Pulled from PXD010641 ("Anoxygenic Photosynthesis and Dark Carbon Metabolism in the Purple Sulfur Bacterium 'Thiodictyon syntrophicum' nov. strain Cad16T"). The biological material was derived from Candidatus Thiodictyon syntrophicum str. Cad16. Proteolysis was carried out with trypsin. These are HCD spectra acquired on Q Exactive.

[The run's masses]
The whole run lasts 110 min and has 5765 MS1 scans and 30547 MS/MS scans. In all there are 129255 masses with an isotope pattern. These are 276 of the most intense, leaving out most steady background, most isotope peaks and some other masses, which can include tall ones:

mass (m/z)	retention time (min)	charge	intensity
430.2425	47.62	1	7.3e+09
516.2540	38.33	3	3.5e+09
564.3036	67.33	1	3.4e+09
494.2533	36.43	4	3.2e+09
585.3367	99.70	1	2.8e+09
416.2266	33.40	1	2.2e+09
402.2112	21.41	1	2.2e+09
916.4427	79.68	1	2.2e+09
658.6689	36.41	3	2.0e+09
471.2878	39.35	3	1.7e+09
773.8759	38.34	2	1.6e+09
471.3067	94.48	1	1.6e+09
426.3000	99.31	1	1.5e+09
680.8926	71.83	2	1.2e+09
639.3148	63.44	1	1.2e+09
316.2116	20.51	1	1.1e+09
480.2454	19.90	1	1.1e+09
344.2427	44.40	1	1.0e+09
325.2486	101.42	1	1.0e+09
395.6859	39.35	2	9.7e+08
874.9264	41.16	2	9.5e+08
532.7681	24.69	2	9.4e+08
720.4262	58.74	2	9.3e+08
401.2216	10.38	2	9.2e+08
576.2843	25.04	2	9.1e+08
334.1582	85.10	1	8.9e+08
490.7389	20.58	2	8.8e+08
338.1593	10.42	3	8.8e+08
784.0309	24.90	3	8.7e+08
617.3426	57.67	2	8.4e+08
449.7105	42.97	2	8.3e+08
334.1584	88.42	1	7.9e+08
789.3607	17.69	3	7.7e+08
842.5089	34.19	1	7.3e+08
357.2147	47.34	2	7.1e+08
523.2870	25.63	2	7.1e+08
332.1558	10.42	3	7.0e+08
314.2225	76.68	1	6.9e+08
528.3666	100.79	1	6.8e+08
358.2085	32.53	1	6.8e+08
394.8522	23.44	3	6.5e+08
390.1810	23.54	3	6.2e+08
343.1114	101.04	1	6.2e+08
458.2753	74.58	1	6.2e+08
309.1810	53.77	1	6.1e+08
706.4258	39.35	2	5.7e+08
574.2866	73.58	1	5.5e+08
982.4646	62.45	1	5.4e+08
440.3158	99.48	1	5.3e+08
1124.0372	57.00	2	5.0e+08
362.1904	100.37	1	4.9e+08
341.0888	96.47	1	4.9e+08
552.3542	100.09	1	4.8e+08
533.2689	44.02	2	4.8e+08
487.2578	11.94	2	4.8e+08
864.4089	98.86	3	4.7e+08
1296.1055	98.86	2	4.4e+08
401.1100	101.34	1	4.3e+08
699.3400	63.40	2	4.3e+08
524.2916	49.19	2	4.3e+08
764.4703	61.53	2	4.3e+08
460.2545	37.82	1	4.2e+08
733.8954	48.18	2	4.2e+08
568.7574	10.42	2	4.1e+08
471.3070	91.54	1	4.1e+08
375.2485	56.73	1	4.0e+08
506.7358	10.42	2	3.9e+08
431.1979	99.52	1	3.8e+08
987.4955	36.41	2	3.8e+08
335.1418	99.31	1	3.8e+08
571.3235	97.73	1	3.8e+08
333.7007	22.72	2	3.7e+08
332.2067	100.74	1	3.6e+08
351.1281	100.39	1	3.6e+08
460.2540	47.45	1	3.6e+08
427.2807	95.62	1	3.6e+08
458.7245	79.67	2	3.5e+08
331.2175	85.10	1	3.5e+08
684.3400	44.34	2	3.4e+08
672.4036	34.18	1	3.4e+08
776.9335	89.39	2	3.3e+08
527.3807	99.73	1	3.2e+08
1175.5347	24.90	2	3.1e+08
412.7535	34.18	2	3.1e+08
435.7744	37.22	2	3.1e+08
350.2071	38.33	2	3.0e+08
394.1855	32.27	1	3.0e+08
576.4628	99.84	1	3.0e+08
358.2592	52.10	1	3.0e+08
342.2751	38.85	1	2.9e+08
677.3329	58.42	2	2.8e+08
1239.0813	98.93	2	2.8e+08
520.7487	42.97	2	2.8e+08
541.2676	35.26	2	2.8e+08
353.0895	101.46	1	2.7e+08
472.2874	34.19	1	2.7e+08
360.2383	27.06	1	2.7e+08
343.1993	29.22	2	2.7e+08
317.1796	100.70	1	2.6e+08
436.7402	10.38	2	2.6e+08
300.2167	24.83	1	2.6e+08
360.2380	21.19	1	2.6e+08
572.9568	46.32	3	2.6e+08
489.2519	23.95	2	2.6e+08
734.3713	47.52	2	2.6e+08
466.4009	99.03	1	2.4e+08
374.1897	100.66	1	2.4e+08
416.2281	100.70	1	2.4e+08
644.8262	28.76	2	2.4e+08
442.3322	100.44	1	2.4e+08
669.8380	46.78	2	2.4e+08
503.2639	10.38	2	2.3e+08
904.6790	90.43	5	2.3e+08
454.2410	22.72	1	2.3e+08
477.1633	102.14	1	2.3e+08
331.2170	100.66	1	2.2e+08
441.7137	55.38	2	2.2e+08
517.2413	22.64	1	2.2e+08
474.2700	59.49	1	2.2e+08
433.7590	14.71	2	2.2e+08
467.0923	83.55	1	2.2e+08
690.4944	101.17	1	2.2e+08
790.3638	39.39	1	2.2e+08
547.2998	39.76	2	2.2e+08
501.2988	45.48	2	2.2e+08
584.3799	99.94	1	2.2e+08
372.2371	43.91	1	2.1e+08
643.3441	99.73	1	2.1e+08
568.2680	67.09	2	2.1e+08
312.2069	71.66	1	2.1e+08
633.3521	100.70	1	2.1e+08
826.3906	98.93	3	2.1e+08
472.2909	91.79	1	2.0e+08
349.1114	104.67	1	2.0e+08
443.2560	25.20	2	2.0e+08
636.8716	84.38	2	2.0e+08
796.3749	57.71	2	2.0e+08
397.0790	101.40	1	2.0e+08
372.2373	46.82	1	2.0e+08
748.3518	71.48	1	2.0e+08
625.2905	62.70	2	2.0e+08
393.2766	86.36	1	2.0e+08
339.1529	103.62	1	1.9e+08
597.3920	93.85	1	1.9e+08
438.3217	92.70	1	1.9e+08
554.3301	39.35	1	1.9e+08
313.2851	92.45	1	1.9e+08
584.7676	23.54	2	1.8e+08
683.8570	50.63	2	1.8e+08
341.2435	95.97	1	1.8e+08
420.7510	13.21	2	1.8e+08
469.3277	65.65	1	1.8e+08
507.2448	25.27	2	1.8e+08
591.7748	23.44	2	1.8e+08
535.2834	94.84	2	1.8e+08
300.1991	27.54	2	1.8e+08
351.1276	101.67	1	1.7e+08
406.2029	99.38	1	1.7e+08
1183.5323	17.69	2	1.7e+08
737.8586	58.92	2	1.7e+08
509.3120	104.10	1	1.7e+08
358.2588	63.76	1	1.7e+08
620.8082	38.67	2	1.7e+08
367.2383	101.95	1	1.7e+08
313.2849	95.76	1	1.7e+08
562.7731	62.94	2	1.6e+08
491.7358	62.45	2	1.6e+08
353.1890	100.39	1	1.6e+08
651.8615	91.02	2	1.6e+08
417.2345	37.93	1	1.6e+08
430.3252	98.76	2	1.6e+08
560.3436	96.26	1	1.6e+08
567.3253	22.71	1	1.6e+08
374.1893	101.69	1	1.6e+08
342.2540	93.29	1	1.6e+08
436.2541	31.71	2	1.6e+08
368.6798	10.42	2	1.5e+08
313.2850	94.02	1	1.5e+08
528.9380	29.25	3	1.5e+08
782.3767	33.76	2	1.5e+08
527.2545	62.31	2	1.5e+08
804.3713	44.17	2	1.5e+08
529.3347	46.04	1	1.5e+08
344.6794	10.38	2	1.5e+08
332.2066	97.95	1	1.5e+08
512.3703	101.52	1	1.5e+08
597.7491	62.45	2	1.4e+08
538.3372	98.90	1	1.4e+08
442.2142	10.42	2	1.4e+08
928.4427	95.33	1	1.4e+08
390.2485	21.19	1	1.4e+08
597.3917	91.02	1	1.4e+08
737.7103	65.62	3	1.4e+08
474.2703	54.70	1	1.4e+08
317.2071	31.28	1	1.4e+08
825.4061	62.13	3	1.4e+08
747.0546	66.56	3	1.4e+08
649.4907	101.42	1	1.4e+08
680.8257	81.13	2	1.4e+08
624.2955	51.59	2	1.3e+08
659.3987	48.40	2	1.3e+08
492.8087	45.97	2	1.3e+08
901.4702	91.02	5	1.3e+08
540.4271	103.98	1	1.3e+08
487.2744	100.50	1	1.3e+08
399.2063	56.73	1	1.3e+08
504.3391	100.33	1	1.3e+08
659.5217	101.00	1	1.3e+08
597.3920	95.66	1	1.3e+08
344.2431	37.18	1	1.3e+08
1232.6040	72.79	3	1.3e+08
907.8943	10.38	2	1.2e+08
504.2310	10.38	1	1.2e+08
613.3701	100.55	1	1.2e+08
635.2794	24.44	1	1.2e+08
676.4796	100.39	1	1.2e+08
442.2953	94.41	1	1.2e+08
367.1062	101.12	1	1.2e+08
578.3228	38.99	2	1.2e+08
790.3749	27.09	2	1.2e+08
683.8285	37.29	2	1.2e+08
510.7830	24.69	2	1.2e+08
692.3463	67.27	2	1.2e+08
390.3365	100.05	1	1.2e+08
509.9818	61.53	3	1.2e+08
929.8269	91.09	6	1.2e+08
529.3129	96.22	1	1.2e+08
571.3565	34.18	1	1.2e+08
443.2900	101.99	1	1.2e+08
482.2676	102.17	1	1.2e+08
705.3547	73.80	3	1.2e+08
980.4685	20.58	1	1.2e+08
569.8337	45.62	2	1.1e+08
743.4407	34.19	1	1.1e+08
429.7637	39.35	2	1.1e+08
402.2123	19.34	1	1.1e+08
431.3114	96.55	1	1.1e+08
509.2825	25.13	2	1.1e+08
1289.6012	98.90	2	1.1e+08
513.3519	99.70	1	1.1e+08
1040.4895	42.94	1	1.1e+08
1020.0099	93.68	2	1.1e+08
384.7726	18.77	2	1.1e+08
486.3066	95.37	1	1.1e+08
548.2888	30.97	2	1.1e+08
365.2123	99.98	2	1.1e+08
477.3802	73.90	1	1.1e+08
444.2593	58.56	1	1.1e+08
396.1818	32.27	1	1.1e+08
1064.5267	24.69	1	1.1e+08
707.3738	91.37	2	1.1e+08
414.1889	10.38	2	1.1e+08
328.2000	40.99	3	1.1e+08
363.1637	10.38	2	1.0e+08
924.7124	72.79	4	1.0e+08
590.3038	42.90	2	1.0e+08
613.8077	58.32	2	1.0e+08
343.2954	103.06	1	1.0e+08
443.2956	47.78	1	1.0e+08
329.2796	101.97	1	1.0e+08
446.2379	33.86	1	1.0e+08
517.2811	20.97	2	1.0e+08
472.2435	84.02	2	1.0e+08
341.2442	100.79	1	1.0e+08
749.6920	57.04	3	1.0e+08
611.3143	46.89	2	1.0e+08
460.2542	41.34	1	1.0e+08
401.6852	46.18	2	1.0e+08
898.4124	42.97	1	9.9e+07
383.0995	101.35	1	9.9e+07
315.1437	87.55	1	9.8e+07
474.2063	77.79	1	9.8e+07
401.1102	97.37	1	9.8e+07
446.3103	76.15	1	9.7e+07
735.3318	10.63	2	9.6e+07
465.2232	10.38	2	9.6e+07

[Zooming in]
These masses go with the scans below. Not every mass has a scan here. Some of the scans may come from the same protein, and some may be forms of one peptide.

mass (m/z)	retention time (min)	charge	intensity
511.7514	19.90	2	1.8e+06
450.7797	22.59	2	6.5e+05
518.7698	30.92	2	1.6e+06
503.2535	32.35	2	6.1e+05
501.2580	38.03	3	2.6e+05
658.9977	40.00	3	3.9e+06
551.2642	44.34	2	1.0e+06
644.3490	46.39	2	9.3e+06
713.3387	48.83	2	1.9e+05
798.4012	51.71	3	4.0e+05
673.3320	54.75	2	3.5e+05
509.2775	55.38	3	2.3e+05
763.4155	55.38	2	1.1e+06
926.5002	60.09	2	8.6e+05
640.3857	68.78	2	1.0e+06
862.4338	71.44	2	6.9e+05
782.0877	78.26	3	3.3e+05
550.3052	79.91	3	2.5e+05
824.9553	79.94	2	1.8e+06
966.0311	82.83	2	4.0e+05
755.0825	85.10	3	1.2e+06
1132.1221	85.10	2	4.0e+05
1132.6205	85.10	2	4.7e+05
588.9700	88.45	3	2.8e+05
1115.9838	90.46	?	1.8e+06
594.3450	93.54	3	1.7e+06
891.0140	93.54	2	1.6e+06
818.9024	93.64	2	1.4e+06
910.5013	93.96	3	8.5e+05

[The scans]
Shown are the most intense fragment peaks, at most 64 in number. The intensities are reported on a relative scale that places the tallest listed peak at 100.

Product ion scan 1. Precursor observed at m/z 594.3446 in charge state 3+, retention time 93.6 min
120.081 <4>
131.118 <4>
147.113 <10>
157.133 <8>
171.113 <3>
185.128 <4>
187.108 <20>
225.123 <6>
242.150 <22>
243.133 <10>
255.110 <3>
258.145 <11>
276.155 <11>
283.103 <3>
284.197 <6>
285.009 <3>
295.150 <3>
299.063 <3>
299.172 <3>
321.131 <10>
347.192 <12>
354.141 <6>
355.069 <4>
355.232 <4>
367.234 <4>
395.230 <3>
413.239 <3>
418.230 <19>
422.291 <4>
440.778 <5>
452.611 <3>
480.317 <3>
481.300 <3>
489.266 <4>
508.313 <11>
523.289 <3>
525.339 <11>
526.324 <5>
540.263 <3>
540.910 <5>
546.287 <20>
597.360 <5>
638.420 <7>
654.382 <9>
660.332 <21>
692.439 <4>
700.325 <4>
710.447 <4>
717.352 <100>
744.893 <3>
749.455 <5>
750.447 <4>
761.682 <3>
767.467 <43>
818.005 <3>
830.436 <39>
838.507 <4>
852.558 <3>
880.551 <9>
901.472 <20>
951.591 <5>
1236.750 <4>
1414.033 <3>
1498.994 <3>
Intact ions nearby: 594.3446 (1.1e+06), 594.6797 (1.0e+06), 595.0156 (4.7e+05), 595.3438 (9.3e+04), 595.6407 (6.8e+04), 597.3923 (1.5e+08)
Fragment assignments: y1 = 147.113 | internal LA-CO = 157.133 | internal LG = 171.113 | internal LA = 185.128 | b2-NH3 = 225.123 | b2 = 242.150 | internal LE = 243.133 | y2-H2O = 258.145 | y2 = 276.155 | internal LGL = 284.197 | internal QLG = 299.172 | y3 = 347.192 | b3 = 355.232 | b4-NH3 = 395.230 | internal GLLE = 413.239 | y4 = 418.230 | y5 = 489.266 | b5-NH3 = 508.313 | b5 = 525.339 | y6 = 546.287 | b6 = 638.420 | y7 = 660.332 | y8-NH3 = 700.325 | y8 = 717.352 | b7-H2O = 749.455 | b7 = 767.467 | y9 = 830.436 | a8 = 852.558 | b8 = 880.551 | y10 = 901.472 | b9 = 951.591
Possible identities:
1. LQLGLLELALGNGAAAEK	99%

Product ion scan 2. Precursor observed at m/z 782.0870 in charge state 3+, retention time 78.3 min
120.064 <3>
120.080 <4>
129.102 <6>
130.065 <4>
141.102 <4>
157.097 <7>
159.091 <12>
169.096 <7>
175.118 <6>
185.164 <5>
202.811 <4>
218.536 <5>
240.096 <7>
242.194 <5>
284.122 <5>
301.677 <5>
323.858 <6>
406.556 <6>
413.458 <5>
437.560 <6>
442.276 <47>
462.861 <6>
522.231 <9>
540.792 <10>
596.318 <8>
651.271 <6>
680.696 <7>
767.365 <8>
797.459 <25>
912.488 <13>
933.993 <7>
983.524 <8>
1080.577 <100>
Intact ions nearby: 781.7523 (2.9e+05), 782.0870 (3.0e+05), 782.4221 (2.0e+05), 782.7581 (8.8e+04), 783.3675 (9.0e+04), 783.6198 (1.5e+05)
Fragment assignments: internal VG-CO = 129.102 | internal PA-CO = 141.102 | internal VG = 157.097 | internal PA = 169.096 | y1 = 175.118 | b2-H2O = 240.096 | internal PAD = 284.122 | y4 = 442.276 | b5-H2O = 522.231 | y11++ = 540.792 | b7 = 767.365 | y8 = 797.459 | y9 = 912.488 | y10 = 983.524 | y11 = 1080.577
Possible identities:
1. EQNPAVQIVGVQPADGANIPGIR as its M+1 isotope	90%

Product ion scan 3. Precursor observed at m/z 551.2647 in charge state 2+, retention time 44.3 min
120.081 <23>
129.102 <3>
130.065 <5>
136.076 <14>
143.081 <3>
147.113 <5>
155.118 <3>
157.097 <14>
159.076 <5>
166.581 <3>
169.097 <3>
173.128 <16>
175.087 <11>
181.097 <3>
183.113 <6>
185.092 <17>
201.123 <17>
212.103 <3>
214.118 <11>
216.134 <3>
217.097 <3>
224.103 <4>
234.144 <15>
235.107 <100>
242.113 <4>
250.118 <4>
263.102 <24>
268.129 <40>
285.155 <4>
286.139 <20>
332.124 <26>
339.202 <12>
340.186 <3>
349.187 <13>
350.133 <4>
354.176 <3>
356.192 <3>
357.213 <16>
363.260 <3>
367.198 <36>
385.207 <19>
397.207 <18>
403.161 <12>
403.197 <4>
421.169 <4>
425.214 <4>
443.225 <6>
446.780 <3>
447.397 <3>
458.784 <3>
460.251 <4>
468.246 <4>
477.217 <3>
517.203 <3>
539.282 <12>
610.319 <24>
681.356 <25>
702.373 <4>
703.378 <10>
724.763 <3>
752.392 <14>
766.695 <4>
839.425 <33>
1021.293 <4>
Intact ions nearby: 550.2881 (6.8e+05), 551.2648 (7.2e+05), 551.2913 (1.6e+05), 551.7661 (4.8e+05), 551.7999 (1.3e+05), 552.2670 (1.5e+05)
Fragment assignments: Imm-F = 120.081 | y1-H2O = 129.102 | Imm-Y = 136.076 | internal AA = 143.081 | y1 = 147.113 | internal SA = 159.076 | internal AAA = 214.118 | y2-H2O = 216.134 | y2 = 234.144 | a2 = 235.107 | b2 = 263.102 | internal AAAA = 285.155 | b3-H2O = 332.124 | b3 = 350.133 | y3 = 397.207 | b4-H2O = 403.161 | b4 = 421.169 | y4 = 468.246 | y5 = 539.282 | y6 = 610.319 | y7 = 681.356 | y8 = 752.392 | y9 = 839.425
Possible identities:
1. DFSAAAAAYSK	99%

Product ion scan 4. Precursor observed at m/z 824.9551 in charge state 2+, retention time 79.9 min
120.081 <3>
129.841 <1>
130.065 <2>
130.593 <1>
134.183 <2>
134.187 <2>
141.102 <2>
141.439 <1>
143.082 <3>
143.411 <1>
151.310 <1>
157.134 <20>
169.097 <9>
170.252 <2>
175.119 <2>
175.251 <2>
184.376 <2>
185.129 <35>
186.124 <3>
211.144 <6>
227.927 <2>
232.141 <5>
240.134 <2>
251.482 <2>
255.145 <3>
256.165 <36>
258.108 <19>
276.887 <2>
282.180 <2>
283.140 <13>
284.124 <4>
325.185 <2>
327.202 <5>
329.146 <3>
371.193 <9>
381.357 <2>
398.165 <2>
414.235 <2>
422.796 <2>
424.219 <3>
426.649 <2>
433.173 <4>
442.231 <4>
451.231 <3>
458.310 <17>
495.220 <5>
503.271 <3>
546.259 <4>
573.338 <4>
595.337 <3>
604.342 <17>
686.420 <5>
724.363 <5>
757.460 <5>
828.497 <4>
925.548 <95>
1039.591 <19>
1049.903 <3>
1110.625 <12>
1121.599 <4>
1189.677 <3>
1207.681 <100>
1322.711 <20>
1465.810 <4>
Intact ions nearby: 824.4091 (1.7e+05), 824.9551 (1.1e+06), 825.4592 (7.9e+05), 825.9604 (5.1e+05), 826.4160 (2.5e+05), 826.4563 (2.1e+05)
Fragment assignments: internal PA-CO = 141.102 | internal AA = 143.082 | a2 = 157.134 | internal PA = 169.097 | y1 = 175.119 | b2 = 185.129 | y2 = 232.141 | internal PAA = 240.134 | b3 = 256.165 | internal AAD = 258.108 | internal PAN = 283.140 | internal ADP = 284.124 | b4 = 327.202 | internal LAAD = 371.193 | internal DPAN = 398.165 | a5 = 414.235 | b5-H2O = 424.219 | b5 = 442.231 | internal PANPA = 451.231 | y4 = 458.310 | y5 = 573.338 | y12-H2O++ = 595.337 | y12++ = 604.342 | y6 = 686.420 | b8 = 724.363 | y7 = 757.460 | y8 = 828.497 | y9 = 925.548 | y10 = 1039.591 | y11 = 1110.625 | y12-H2O = 1189.677 | y12 = 1207.681 | y13 = 1322.711
Possible identities:
1. ALAADPANPAALDLLGR	99%

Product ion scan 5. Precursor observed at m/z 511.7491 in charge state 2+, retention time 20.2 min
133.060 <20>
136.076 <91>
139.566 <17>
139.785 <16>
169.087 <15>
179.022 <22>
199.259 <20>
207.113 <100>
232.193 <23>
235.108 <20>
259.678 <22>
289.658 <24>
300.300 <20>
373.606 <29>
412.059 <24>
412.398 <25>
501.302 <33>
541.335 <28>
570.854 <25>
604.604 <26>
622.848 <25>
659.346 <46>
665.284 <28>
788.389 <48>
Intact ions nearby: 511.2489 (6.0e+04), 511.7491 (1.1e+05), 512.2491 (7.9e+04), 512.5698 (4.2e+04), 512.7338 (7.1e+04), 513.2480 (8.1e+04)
Fragment assignments: Imm-Y = 136.076 | a2 = 207.113 | b2 = 235.108 | y5 = 659.346 | y6 = 788.389
Possible identities:
1. AYEDQIQR	50%
2. another sequence or form	50%

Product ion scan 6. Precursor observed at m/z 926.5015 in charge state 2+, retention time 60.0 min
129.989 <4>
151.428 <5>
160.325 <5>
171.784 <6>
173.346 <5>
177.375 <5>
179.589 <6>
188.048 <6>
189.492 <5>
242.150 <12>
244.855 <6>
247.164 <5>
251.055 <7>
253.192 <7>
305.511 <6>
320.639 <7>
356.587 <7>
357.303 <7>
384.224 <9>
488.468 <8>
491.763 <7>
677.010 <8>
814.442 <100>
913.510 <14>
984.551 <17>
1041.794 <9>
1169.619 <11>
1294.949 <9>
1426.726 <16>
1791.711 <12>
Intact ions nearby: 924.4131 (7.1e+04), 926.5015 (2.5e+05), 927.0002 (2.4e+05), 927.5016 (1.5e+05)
Fragment assignments: b3 = 242.150 | y8 = 814.442 | y9 = 913.510 | y10 = 984.551 | y12 = 1169.619 | y15 = 1426.726
Possible identities:
1. LGAALAADGQAVPAGEALTR	90%

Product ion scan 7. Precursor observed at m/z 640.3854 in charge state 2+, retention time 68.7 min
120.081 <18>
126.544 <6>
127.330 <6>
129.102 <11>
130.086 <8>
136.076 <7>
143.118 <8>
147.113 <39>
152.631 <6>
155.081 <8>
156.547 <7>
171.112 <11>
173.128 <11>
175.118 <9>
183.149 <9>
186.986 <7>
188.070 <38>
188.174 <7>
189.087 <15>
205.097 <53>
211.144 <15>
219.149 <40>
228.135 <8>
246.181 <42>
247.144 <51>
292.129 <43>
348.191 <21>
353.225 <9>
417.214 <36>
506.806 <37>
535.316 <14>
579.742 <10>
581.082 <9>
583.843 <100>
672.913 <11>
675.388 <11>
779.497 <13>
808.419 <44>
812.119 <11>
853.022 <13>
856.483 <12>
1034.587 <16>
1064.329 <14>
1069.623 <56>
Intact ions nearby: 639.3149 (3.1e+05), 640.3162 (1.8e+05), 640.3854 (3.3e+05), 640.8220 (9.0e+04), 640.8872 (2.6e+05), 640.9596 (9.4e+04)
Fragment assignments: y1-H2O = 129.102 | y1-NH3 = 130.086 | y1 = 147.113 | internal PG = 155.081 | a2 = 183.149 | b2 = 211.144 | internal NL = 228.135 | y2 = 246.181 | y9++ = 506.806 | y10++ = 535.316 | y11++ = 583.843 | b8 = 808.419 | b10 = 1034.587 | y10 = 1069.623
Possible identities:
1. LPGPTDNLILVK	99%

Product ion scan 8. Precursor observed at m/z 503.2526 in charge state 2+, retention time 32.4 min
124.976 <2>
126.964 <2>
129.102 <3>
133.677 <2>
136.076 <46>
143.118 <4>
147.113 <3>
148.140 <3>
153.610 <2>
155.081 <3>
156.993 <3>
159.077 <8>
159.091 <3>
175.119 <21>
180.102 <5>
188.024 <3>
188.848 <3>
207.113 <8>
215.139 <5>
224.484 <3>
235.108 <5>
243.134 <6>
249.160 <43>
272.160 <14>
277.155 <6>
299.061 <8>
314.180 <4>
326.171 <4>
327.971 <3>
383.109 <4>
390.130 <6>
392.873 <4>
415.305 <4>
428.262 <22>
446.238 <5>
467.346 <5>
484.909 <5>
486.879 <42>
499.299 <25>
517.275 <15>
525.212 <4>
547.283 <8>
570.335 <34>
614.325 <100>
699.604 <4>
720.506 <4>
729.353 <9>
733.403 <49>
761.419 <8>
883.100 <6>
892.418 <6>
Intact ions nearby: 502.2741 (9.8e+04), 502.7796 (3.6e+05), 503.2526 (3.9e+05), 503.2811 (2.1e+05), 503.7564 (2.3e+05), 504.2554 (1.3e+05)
Fragment assignments: Imm-Y = 136.076 | y1 = 175.119 | a2 = 249.160 | b2 = 277.155 | y4 = 446.238 | y5 = 517.275 | y6 = 614.325 | y7 = 729.353 | y8 = 892.418
Possible identities:
1. IYDPAGVDR	99%
Probably co-isolated: TGIYAAGPVR (2+), giving b2 = 159.077 | b3 = 272.160 | y4 = 428.262 | y5 = 499.299 | y6 = 570.335 | y7 = 733.403

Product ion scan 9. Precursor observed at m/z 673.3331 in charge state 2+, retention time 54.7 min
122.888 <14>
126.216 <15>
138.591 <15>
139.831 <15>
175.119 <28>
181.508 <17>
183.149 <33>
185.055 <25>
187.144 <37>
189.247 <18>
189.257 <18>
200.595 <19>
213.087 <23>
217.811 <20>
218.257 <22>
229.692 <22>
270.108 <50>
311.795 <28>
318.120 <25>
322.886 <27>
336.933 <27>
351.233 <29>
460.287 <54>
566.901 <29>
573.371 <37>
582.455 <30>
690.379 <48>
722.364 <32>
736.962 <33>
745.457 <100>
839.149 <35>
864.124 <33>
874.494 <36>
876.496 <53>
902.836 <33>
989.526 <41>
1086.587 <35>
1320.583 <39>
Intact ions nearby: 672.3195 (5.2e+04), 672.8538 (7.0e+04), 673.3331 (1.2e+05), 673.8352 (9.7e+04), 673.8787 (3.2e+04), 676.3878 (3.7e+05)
Fragment assignments: y1 = 175.119 | b2-H2O = 185.055 | internal GPD = 270.108 | y4 = 460.287 | y5 = 573.371 | y7 = 745.457 | y8 = 874.494 | y9 = 989.526 | y10 = 1086.587
Possible identities:
1. DSGPDETALTLAR	99%

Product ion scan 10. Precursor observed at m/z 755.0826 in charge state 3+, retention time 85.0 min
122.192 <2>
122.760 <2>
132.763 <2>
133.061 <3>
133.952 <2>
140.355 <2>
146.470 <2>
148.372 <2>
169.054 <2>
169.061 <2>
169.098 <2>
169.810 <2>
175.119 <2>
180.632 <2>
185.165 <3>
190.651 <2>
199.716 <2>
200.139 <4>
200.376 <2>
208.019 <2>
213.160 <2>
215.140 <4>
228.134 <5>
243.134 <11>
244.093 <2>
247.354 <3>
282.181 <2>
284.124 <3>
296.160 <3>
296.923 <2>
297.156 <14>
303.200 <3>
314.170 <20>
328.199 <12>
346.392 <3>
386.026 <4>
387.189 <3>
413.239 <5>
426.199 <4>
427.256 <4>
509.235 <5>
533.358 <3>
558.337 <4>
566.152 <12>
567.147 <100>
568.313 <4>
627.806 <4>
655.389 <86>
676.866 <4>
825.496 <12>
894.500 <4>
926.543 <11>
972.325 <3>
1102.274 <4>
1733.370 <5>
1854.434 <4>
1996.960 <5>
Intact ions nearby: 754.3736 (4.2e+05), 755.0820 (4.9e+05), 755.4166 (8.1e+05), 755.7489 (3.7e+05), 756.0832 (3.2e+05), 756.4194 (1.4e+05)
Fragment assignments: internal PA = 169.098 | y1 = 175.119 | internal IV-CO = 185.165 | internal IV = 213.160 | a2 = 215.140 | b2 = 243.134 | internal LPA = 282.181 | b3-H2O = 296.160 | internal PAQ = 297.156 | b3 = 314.170 | y6++ = 328.199 | internal ADSL = 387.189 | internal PAQE = 426.199 | b4 = 427.256 | y5 = 558.337 | y6 = 655.389 | y8 = 825.496 | b9-H2O = 894.500 | y9 = 926.543
Possible identities:
1. ELAIVADSLPAQETAVPLAQAR	90%

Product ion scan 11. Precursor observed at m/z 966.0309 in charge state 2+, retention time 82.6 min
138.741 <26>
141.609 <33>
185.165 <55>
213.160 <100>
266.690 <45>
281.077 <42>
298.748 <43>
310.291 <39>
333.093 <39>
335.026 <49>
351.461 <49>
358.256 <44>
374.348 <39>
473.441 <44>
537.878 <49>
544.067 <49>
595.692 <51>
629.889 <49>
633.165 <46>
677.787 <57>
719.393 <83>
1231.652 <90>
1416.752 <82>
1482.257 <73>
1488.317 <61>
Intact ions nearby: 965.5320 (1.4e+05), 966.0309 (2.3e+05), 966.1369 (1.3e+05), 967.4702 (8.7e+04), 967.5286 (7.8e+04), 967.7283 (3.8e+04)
Fragment assignments: a2 = 185.165 | b2 = 213.160 | y7 = 719.393 | y13 = 1231.652 | y15 = 1416.752
Possible identities:
1. VLLSTGQADAALAAADTLTK as its M+1 isotope	60%
2. another sequence or form	40%

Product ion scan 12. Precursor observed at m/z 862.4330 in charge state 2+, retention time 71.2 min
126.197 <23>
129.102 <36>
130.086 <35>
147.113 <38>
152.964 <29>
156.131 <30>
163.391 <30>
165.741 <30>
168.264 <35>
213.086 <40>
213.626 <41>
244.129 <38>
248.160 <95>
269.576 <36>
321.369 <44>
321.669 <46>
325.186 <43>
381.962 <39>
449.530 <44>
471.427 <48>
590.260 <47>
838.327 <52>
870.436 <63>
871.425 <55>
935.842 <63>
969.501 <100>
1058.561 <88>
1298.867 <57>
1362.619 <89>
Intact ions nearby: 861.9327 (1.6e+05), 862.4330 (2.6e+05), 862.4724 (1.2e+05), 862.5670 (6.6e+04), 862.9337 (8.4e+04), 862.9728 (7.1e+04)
Fragment assignments: none
Possible identities: no reliable match

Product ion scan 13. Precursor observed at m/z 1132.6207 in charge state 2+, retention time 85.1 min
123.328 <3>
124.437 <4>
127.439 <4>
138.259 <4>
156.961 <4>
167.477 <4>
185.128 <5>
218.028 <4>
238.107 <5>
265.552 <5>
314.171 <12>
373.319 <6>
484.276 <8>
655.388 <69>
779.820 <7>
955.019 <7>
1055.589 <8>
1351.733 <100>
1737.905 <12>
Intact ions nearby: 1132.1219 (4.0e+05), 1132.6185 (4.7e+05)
Fragment assignments: internal LA = 185.128 | b3 = 314.171 | y6 = 655.388 | y10 = 1055.589 | y13 = 1351.733 | y17 = 1737.905
Possible identities:
1. ELAIVADSLPAQETAVPLAQAR as its M+1 isotope	60%
2. another sequence or form	40%

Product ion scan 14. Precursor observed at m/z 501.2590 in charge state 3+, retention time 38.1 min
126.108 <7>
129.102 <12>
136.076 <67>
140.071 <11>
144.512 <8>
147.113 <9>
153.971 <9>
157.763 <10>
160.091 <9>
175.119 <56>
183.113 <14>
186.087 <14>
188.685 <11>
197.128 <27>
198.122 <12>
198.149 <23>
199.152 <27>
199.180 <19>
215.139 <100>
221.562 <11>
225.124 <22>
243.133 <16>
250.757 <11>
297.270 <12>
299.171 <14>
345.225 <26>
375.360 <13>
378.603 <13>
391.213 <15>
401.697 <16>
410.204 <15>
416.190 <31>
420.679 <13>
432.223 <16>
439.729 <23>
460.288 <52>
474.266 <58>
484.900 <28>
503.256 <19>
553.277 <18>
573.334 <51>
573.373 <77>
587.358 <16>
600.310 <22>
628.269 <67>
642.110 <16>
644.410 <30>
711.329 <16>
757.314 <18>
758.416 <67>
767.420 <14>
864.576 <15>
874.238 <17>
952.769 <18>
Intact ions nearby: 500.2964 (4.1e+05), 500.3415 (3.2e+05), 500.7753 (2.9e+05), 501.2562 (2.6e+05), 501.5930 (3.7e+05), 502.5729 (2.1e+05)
Compared with scan 9, the neutral mass is about 156.10 Da heavier. Recurring here: that scan's y1, y4 and y5.
Fragment assignments: y1 = 175.119 | b4 = 416.190 | b8-H2O++ = 420.679 | y4 = 460.288 | y5 = 573.373 | b6 = 628.269 | y6 = 644.410 | b7 = 757.314
Possible identities:
1. RDSGPDETALTLAR	99%

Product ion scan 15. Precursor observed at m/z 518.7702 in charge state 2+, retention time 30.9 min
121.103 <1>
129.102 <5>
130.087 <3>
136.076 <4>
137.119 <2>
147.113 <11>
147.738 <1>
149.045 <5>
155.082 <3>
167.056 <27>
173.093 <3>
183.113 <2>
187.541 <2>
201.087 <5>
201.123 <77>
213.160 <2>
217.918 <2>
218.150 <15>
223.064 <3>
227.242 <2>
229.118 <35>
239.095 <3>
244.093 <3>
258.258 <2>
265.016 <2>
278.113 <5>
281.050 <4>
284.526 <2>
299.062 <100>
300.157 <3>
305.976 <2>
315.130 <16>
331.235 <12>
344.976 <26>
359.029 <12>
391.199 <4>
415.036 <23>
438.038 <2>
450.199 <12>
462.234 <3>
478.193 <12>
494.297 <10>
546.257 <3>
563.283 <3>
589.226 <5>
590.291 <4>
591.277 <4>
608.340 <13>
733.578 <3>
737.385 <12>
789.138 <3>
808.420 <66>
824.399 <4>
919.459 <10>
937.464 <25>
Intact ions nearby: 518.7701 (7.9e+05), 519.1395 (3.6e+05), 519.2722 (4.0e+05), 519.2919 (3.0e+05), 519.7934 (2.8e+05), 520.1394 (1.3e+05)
Fragment assignments: y1-H2O = 129.102 | y1-NH3 = 130.087 | Imm-Y = 136.076 | y1 = 147.113 | internal EA-CO = 173.093 | internal EA = 201.087 | a2 = 201.123 | y2 = 218.150 | b2 = 229.118 | internal EN = 244.093 | internal NY = 278.113 | b3 = 300.157 | internal AEN = 315.130 | y3 = 331.235 | internal NYL = 391.199 | internal NYLA = 462.234 | internal AENY = 478.193 | y4 = 494.297 | y5 = 608.340 | y6 = 737.385 | y7 = 808.420 | y8-H2O = 919.459 | y8 = 937.464
Possible identities:
1. VEAENYLAK	99%

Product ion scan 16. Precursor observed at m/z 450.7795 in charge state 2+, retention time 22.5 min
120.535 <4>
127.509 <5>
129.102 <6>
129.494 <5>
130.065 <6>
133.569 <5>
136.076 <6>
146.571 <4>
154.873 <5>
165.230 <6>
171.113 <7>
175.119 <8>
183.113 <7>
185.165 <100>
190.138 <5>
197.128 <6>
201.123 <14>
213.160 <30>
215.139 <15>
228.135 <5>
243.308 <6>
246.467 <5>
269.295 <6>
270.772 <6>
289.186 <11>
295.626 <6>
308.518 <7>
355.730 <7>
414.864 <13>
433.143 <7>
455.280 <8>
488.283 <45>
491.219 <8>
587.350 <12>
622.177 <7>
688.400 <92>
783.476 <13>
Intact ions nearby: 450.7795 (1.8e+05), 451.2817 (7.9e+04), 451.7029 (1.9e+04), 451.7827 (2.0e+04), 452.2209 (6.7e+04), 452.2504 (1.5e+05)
Fragment assignments: y1-H2O = 129.102 | internal VA = 171.113 | a2 = 185.165 | internal LT-H2O = 197.128 | y2-NH3 = 201.123 | b2 = 213.160 | internal LT = 215.139 | y3 = 289.186 | y5 = 488.283 | y6 = 587.350 | y7 = 688.400 | y8-H2O = 783.476
Possible identities:
1. VLTVAQAAK	80%
2. another sequence or form	20%

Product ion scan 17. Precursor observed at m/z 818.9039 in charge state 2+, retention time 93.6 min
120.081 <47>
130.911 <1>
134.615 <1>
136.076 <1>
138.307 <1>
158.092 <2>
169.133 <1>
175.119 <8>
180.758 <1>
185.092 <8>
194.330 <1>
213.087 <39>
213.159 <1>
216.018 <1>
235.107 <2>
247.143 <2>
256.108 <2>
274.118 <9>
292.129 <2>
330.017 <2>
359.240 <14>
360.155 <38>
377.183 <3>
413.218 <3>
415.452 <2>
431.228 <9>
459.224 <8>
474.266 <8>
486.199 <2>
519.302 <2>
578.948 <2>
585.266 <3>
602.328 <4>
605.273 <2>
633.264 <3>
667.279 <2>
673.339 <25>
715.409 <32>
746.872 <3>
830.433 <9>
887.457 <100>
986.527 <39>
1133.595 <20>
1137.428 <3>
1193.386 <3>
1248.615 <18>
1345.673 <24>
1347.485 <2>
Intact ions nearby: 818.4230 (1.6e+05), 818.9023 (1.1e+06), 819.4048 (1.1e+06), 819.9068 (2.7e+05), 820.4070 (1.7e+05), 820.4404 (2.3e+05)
Fragment assignments: Imm-F = 120.081 | y1-NH3 = 158.092 | y1 = 175.119 | internal PD-CO = 185.092 | internal PD = 213.087 | internal SF = 235.107 | internal FV = 247.143 | b3-H2O = 274.118 | b3 = 292.129 | y3 = 359.240 | internal FPD = 360.155 | internal PDFV = 459.224 | y4 = 474.266 | b5-H2O = 486.199 | y5 = 602.328 | b6-H2O = 633.264 | y12++ = 673.339 | y6 = 715.409 | y13++ = 746.872 | y7 = 830.433 | y8 = 887.457 | y9 = 986.527 | y10 = 1133.595 | y11 = 1248.615 | y12 = 1345.673
Possible identities:
1. GSFPDFVGDLQDALR	99%

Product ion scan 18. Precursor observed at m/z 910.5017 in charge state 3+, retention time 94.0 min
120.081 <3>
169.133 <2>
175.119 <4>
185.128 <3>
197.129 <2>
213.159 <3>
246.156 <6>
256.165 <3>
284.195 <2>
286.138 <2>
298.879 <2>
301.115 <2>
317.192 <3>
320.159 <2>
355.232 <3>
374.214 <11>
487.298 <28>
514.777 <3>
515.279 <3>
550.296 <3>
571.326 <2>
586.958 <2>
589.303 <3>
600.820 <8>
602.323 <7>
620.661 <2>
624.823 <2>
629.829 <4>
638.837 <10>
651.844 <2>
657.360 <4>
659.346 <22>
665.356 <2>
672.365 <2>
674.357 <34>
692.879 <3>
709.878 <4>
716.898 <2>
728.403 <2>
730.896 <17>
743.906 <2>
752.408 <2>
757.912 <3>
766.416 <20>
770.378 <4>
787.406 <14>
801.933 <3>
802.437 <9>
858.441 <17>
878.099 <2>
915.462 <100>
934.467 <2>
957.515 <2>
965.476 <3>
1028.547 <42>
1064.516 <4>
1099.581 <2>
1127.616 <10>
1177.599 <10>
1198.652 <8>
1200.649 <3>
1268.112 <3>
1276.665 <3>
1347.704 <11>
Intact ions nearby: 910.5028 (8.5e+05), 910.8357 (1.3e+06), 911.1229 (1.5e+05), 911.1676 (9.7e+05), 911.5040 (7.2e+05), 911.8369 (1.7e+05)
Fragment assignments: Imm-F = 120.081 | internal PV-CO = 169.133 | y1 = 175.119 | internal AL = 185.128 | internal PV = 197.129 | internal LV = 213.159 | y2 = 246.156 | internal ALA = 256.165 | internal VAL = 284.195 | internal GDI = 286.138 | internal QGD = 301.115 | y3 = 317.192 | b3 = 320.159 | internal ALVA = 355.232 | y4 = 374.214 | y5 = 487.298 | y11++ = 514.777 | y11++ isotope = 515.279 | b12++ = 589.303 | y6 = 602.323 | b13-H2O++ = 629.829 | b13++ = 638.837 | y7 = 659.346 | b14-H2O++ = 665.356 | b14++ = 674.357 | b15++ = 730.896 | b16++ = 766.416 | y8-NH3 = 770.378 | y8 = 787.406 | b17++ = 801.933 | y9 = 858.441 | y10 = 915.462 | y11 = 1028.547 | b11 = 1064.516 | y12 = 1127.616 | b12 = 1177.599 | y13 = 1198.652 | b13 = 1276.665 | b14 = 1347.704
Possible identities:
1. FTAAGPDHPVALVALAAVLGAQGDIGAAR	90%

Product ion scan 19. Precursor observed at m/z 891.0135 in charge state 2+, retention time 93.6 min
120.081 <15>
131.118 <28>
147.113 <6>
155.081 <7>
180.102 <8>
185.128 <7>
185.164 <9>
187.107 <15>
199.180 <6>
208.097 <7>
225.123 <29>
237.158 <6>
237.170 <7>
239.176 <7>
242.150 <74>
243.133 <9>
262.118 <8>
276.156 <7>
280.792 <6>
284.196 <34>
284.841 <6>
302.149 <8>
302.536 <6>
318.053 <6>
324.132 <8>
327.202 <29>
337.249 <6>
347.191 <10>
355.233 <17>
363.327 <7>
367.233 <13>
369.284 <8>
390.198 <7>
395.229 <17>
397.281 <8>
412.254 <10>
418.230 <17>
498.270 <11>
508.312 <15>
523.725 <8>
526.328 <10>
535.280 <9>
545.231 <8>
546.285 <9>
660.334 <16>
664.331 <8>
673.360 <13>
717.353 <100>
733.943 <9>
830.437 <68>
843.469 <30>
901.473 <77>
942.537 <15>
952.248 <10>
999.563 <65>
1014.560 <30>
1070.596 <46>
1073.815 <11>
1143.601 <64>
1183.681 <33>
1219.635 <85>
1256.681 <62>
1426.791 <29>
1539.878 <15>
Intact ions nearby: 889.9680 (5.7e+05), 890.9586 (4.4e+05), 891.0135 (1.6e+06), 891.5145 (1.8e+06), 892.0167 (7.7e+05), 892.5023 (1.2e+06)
The same neutral mass as scan 1, at another charge and at about the same time. The peaks in common include that scan's y2, y3, y4, y6, y7, y8, y9 and y10.
Fragment assignments: y1 = 147.113 | internal LA = 185.128 | b2-NH3 = 225.123 | b2 = 242.150 | internal LE = 243.133 | y2 = 276.156 | internal LGL = 284.196 | y3 = 347.191 | b3 = 355.233 | b4-NH3 = 395.229 | internal LGLL = 397.281 | b4 = 412.254 | y4 = 418.230 | b5-NH3 = 508.312 | y6 = 546.285 | y7 = 660.334 | y8 = 717.353 | y9 = 830.437 | y10 = 901.473 | y11 = 1014.560 | y12 = 1143.601 | y13 = 1256.681 | y15 = 1426.791 | y16 = 1539.878
Possible identities:
1. LQLGLLELALGNGAAAEK	99%

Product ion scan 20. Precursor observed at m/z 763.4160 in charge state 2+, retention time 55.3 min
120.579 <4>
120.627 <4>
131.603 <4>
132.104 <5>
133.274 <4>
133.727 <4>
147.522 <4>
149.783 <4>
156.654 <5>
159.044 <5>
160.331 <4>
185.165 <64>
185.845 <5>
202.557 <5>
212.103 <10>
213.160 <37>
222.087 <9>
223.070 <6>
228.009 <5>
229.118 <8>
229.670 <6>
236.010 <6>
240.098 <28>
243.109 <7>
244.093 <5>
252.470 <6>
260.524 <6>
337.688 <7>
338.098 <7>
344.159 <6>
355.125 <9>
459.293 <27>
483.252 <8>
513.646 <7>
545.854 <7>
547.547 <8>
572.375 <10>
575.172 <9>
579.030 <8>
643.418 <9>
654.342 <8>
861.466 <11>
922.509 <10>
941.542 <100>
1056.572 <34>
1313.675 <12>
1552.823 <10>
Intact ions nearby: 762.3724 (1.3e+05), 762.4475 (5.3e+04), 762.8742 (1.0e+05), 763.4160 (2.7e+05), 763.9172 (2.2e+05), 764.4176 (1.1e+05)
Fragment assignments: a2 = 185.165 | internal PN = 212.103 | b2 = 213.160 | internal VE = 229.118 | internal QD = 244.093 | y4 = 459.293 | y5 = 572.375 | y6 = 643.418 | y9 = 941.542 | y10 = 1056.572 | y12 = 1313.675
Possible identities:
1. LVEQDPNSALAQLK	90%

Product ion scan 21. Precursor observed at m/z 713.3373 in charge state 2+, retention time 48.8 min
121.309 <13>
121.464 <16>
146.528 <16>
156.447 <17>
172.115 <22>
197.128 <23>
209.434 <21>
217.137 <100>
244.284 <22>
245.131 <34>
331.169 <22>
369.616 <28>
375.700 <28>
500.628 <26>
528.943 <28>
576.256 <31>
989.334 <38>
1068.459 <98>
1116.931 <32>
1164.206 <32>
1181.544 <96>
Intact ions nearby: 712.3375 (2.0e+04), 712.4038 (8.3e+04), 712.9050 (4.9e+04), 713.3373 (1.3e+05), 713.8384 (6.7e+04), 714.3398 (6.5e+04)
Fragment assignments: a2 = 217.137 | b2 = 245.131 | y8 = 1068.459 | y9 = 1181.544
Possible identities:
1. MLLDTYQEQER	60%
2. another sequence or form	40%

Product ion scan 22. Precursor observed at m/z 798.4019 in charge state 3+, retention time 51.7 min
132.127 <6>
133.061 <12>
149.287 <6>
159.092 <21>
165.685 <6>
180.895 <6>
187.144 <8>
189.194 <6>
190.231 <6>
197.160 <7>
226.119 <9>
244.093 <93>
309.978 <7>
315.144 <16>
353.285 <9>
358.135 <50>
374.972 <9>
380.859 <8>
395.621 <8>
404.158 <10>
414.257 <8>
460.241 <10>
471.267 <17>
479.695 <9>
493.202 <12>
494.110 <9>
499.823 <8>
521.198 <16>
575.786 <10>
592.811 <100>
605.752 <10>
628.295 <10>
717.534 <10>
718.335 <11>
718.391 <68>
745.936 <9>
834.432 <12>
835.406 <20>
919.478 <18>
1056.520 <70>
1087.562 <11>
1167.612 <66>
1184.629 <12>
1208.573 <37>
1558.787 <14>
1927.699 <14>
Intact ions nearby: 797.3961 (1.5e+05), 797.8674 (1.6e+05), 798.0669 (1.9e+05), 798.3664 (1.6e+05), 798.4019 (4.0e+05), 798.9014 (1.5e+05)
Fragment assignments: y10++ = 460.241 | y13++ = 592.811 | b10 = 835.406 | y10 = 919.478 | y12 = 1087.562 | y13 = 1184.629 | b13 = 1208.573
Possible identities:
1. AGAAAAVHADPFEPPAPQGPPGGPGR as its M+1 isotope	60%
2. another sequence or form	40%

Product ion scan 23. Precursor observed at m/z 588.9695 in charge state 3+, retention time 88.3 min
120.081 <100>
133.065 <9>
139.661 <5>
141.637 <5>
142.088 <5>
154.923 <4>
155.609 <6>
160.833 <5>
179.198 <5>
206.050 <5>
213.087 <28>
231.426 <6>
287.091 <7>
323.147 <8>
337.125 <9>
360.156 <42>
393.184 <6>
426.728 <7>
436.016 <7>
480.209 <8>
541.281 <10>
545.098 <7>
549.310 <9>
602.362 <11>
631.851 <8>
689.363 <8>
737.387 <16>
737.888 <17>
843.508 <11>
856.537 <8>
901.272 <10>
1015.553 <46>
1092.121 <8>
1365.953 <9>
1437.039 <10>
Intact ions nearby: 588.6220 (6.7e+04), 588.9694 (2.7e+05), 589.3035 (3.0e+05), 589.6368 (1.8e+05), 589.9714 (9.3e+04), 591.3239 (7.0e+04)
Relative to scan 17, this peptide measures about 128.09 Da heavier. Moved by the same mass, divided by the ion's charge: that scan's y4 to 602.362 (y5 here), y6 to 843.508 (y7 here), y8 to 1015.553 (y9 here), y12++ to 737.387 (y13++ here).
Fragment assignments: Imm-F = 120.081 | internal PD = 213.087 | internal FPD = 360.156 | y10-NH3++ = 549.310 | y5 = 602.362 | y13++ = 737.387 | y13++ isotope = 737.888 | y7 = 843.508 | y9 = 1015.553
Possible identities:
1. GSFPDFVGDLQDALRK	90%

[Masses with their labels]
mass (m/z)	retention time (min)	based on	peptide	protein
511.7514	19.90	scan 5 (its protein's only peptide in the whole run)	AYEDQIQR (uncertain)	FHA domain-containing protein (A0A2K8U7D9), if the peptide is right (rests on one peptide)
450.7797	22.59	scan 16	VLTVAQAAK (uncertain)	Uncharacterized protein (A0A2K8U662), if the peptide is right
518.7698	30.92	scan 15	VEAENYLAK	Uncharacterized protein (A0A2K8U5Q7)
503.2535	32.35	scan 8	IYDPAGVDR	Cysteine synthase (A0A2K8UBH9)
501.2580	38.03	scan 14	RDSGPDETALTLAR	Uncharacterized protein (A0A2K8U5Q7)
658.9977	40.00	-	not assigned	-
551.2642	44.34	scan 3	DFSAAAAAYSK	Uncharacterized protein (A0A2K8U5Q7)
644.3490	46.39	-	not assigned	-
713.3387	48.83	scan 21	MLLDTYQEQER (uncertain)	Uncharacterized protein (A0A2K8U662), if the peptide is right
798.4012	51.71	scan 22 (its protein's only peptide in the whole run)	AGAAAAVHADPFEPPAPQGPPGGPGR as its M+1 isotope (uncertain)	FHA domain-containing protein (A0A2K8U7D9), if the peptide is right (rests on one peptide)
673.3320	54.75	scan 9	DSGPDETALTLAR	Uncharacterized protein (A0A2K8U5Q7)
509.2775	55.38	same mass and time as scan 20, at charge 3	LVEQDPNSALAQLK	Uncharacterized protein (A0A2K8U5Q7)
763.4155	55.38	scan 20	LVEQDPNSALAQLK	Uncharacterized protein (A0A2K8U5Q7)
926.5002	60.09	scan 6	LGAALAADGQAVPAGEALTR	Uncharacterized protein (A0A2K8U5Q7)
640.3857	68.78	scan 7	LPGPTDNLILVK	Cysteine synthase (A0A2K8UBH9)
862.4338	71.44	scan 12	not assigned	-
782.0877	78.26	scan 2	EQNPAVQIVGVQPADGANIPGIR as its M+1 isotope	Cysteine synthase (A0A2K8UBH9)
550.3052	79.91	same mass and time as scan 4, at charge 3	ALAADPANPAALDLLGR	Uncharacterized protein (A0A2K8U5Q7)
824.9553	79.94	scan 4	ALAADPANPAALDLLGR	Uncharacterized protein (A0A2K8U5Q7)
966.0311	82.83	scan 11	VLLSTGQADAALAAADTLTK as its M+1 isotope (uncertain)	Uncharacterized protein (A0A2K8U5Q7), if the peptide is right
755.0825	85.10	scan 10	ELAIVADSLPAQETAVPLAQAR	Uncharacterized protein (A0A2K8U5Q7)
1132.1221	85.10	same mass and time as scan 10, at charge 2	ELAIVADSLPAQETAVPLAQAR	Uncharacterized protein (A0A2K8U5Q7)
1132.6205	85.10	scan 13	ELAIVADSLPAQETAVPLAQAR as its M+1 isotope (uncertain)	Uncharacterized protein (A0A2K8U5Q7), if the peptide is right
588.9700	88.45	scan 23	GSFPDFVGDLQDALRK	4-vinyl reductase (A0A2K8U3P1)
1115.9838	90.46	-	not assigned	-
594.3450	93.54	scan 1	LQLGLLELALGNGAAAEK	Uncharacterized protein (A0A2K8U5Q7)
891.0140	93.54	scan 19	LQLGLLELALGNGAAAEK	Uncharacterized protein (A0A2K8U5Q7)
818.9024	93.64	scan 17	GSFPDFVGDLQDALR	4-vinyl reductase (A0A2K8U3P1)
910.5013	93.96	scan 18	FTAAGPDHPVALVALAAVLGAQGDIGAAR	Uncharacterized protein (A0A2K8U5Q7)

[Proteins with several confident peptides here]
- Scans 1, 3, 4, 6, 9, 10, 14, 15, 18, 19 and 20: 10 peptides of Uncharacterized protein (THSYN_08175, A0A2K8U5Q7, Candidatus Thiodictyon). These scans cover residues 23-31, 63-102, 181-194, 218-228, 331-359, 365-381 and 399-432 of its 941 residues. Scans 11 and 13 may belong here too.
- Scans 2, 7 and 8: 3 peptides of Cysteine synthase (THSYN_19645, A0A2K8UBH9, Candidatus Thiodictyon). These scans cover residues 25-36, 194-216 and 226-234 of its 300 residues.
- Scans 17 and 23: 2 peptides of 4-vinyl reductase (THSYN_03715, A0A2K8U3P1, Candidatus Thiodictyon). These scans cover residues 79-94 of its 174 residues.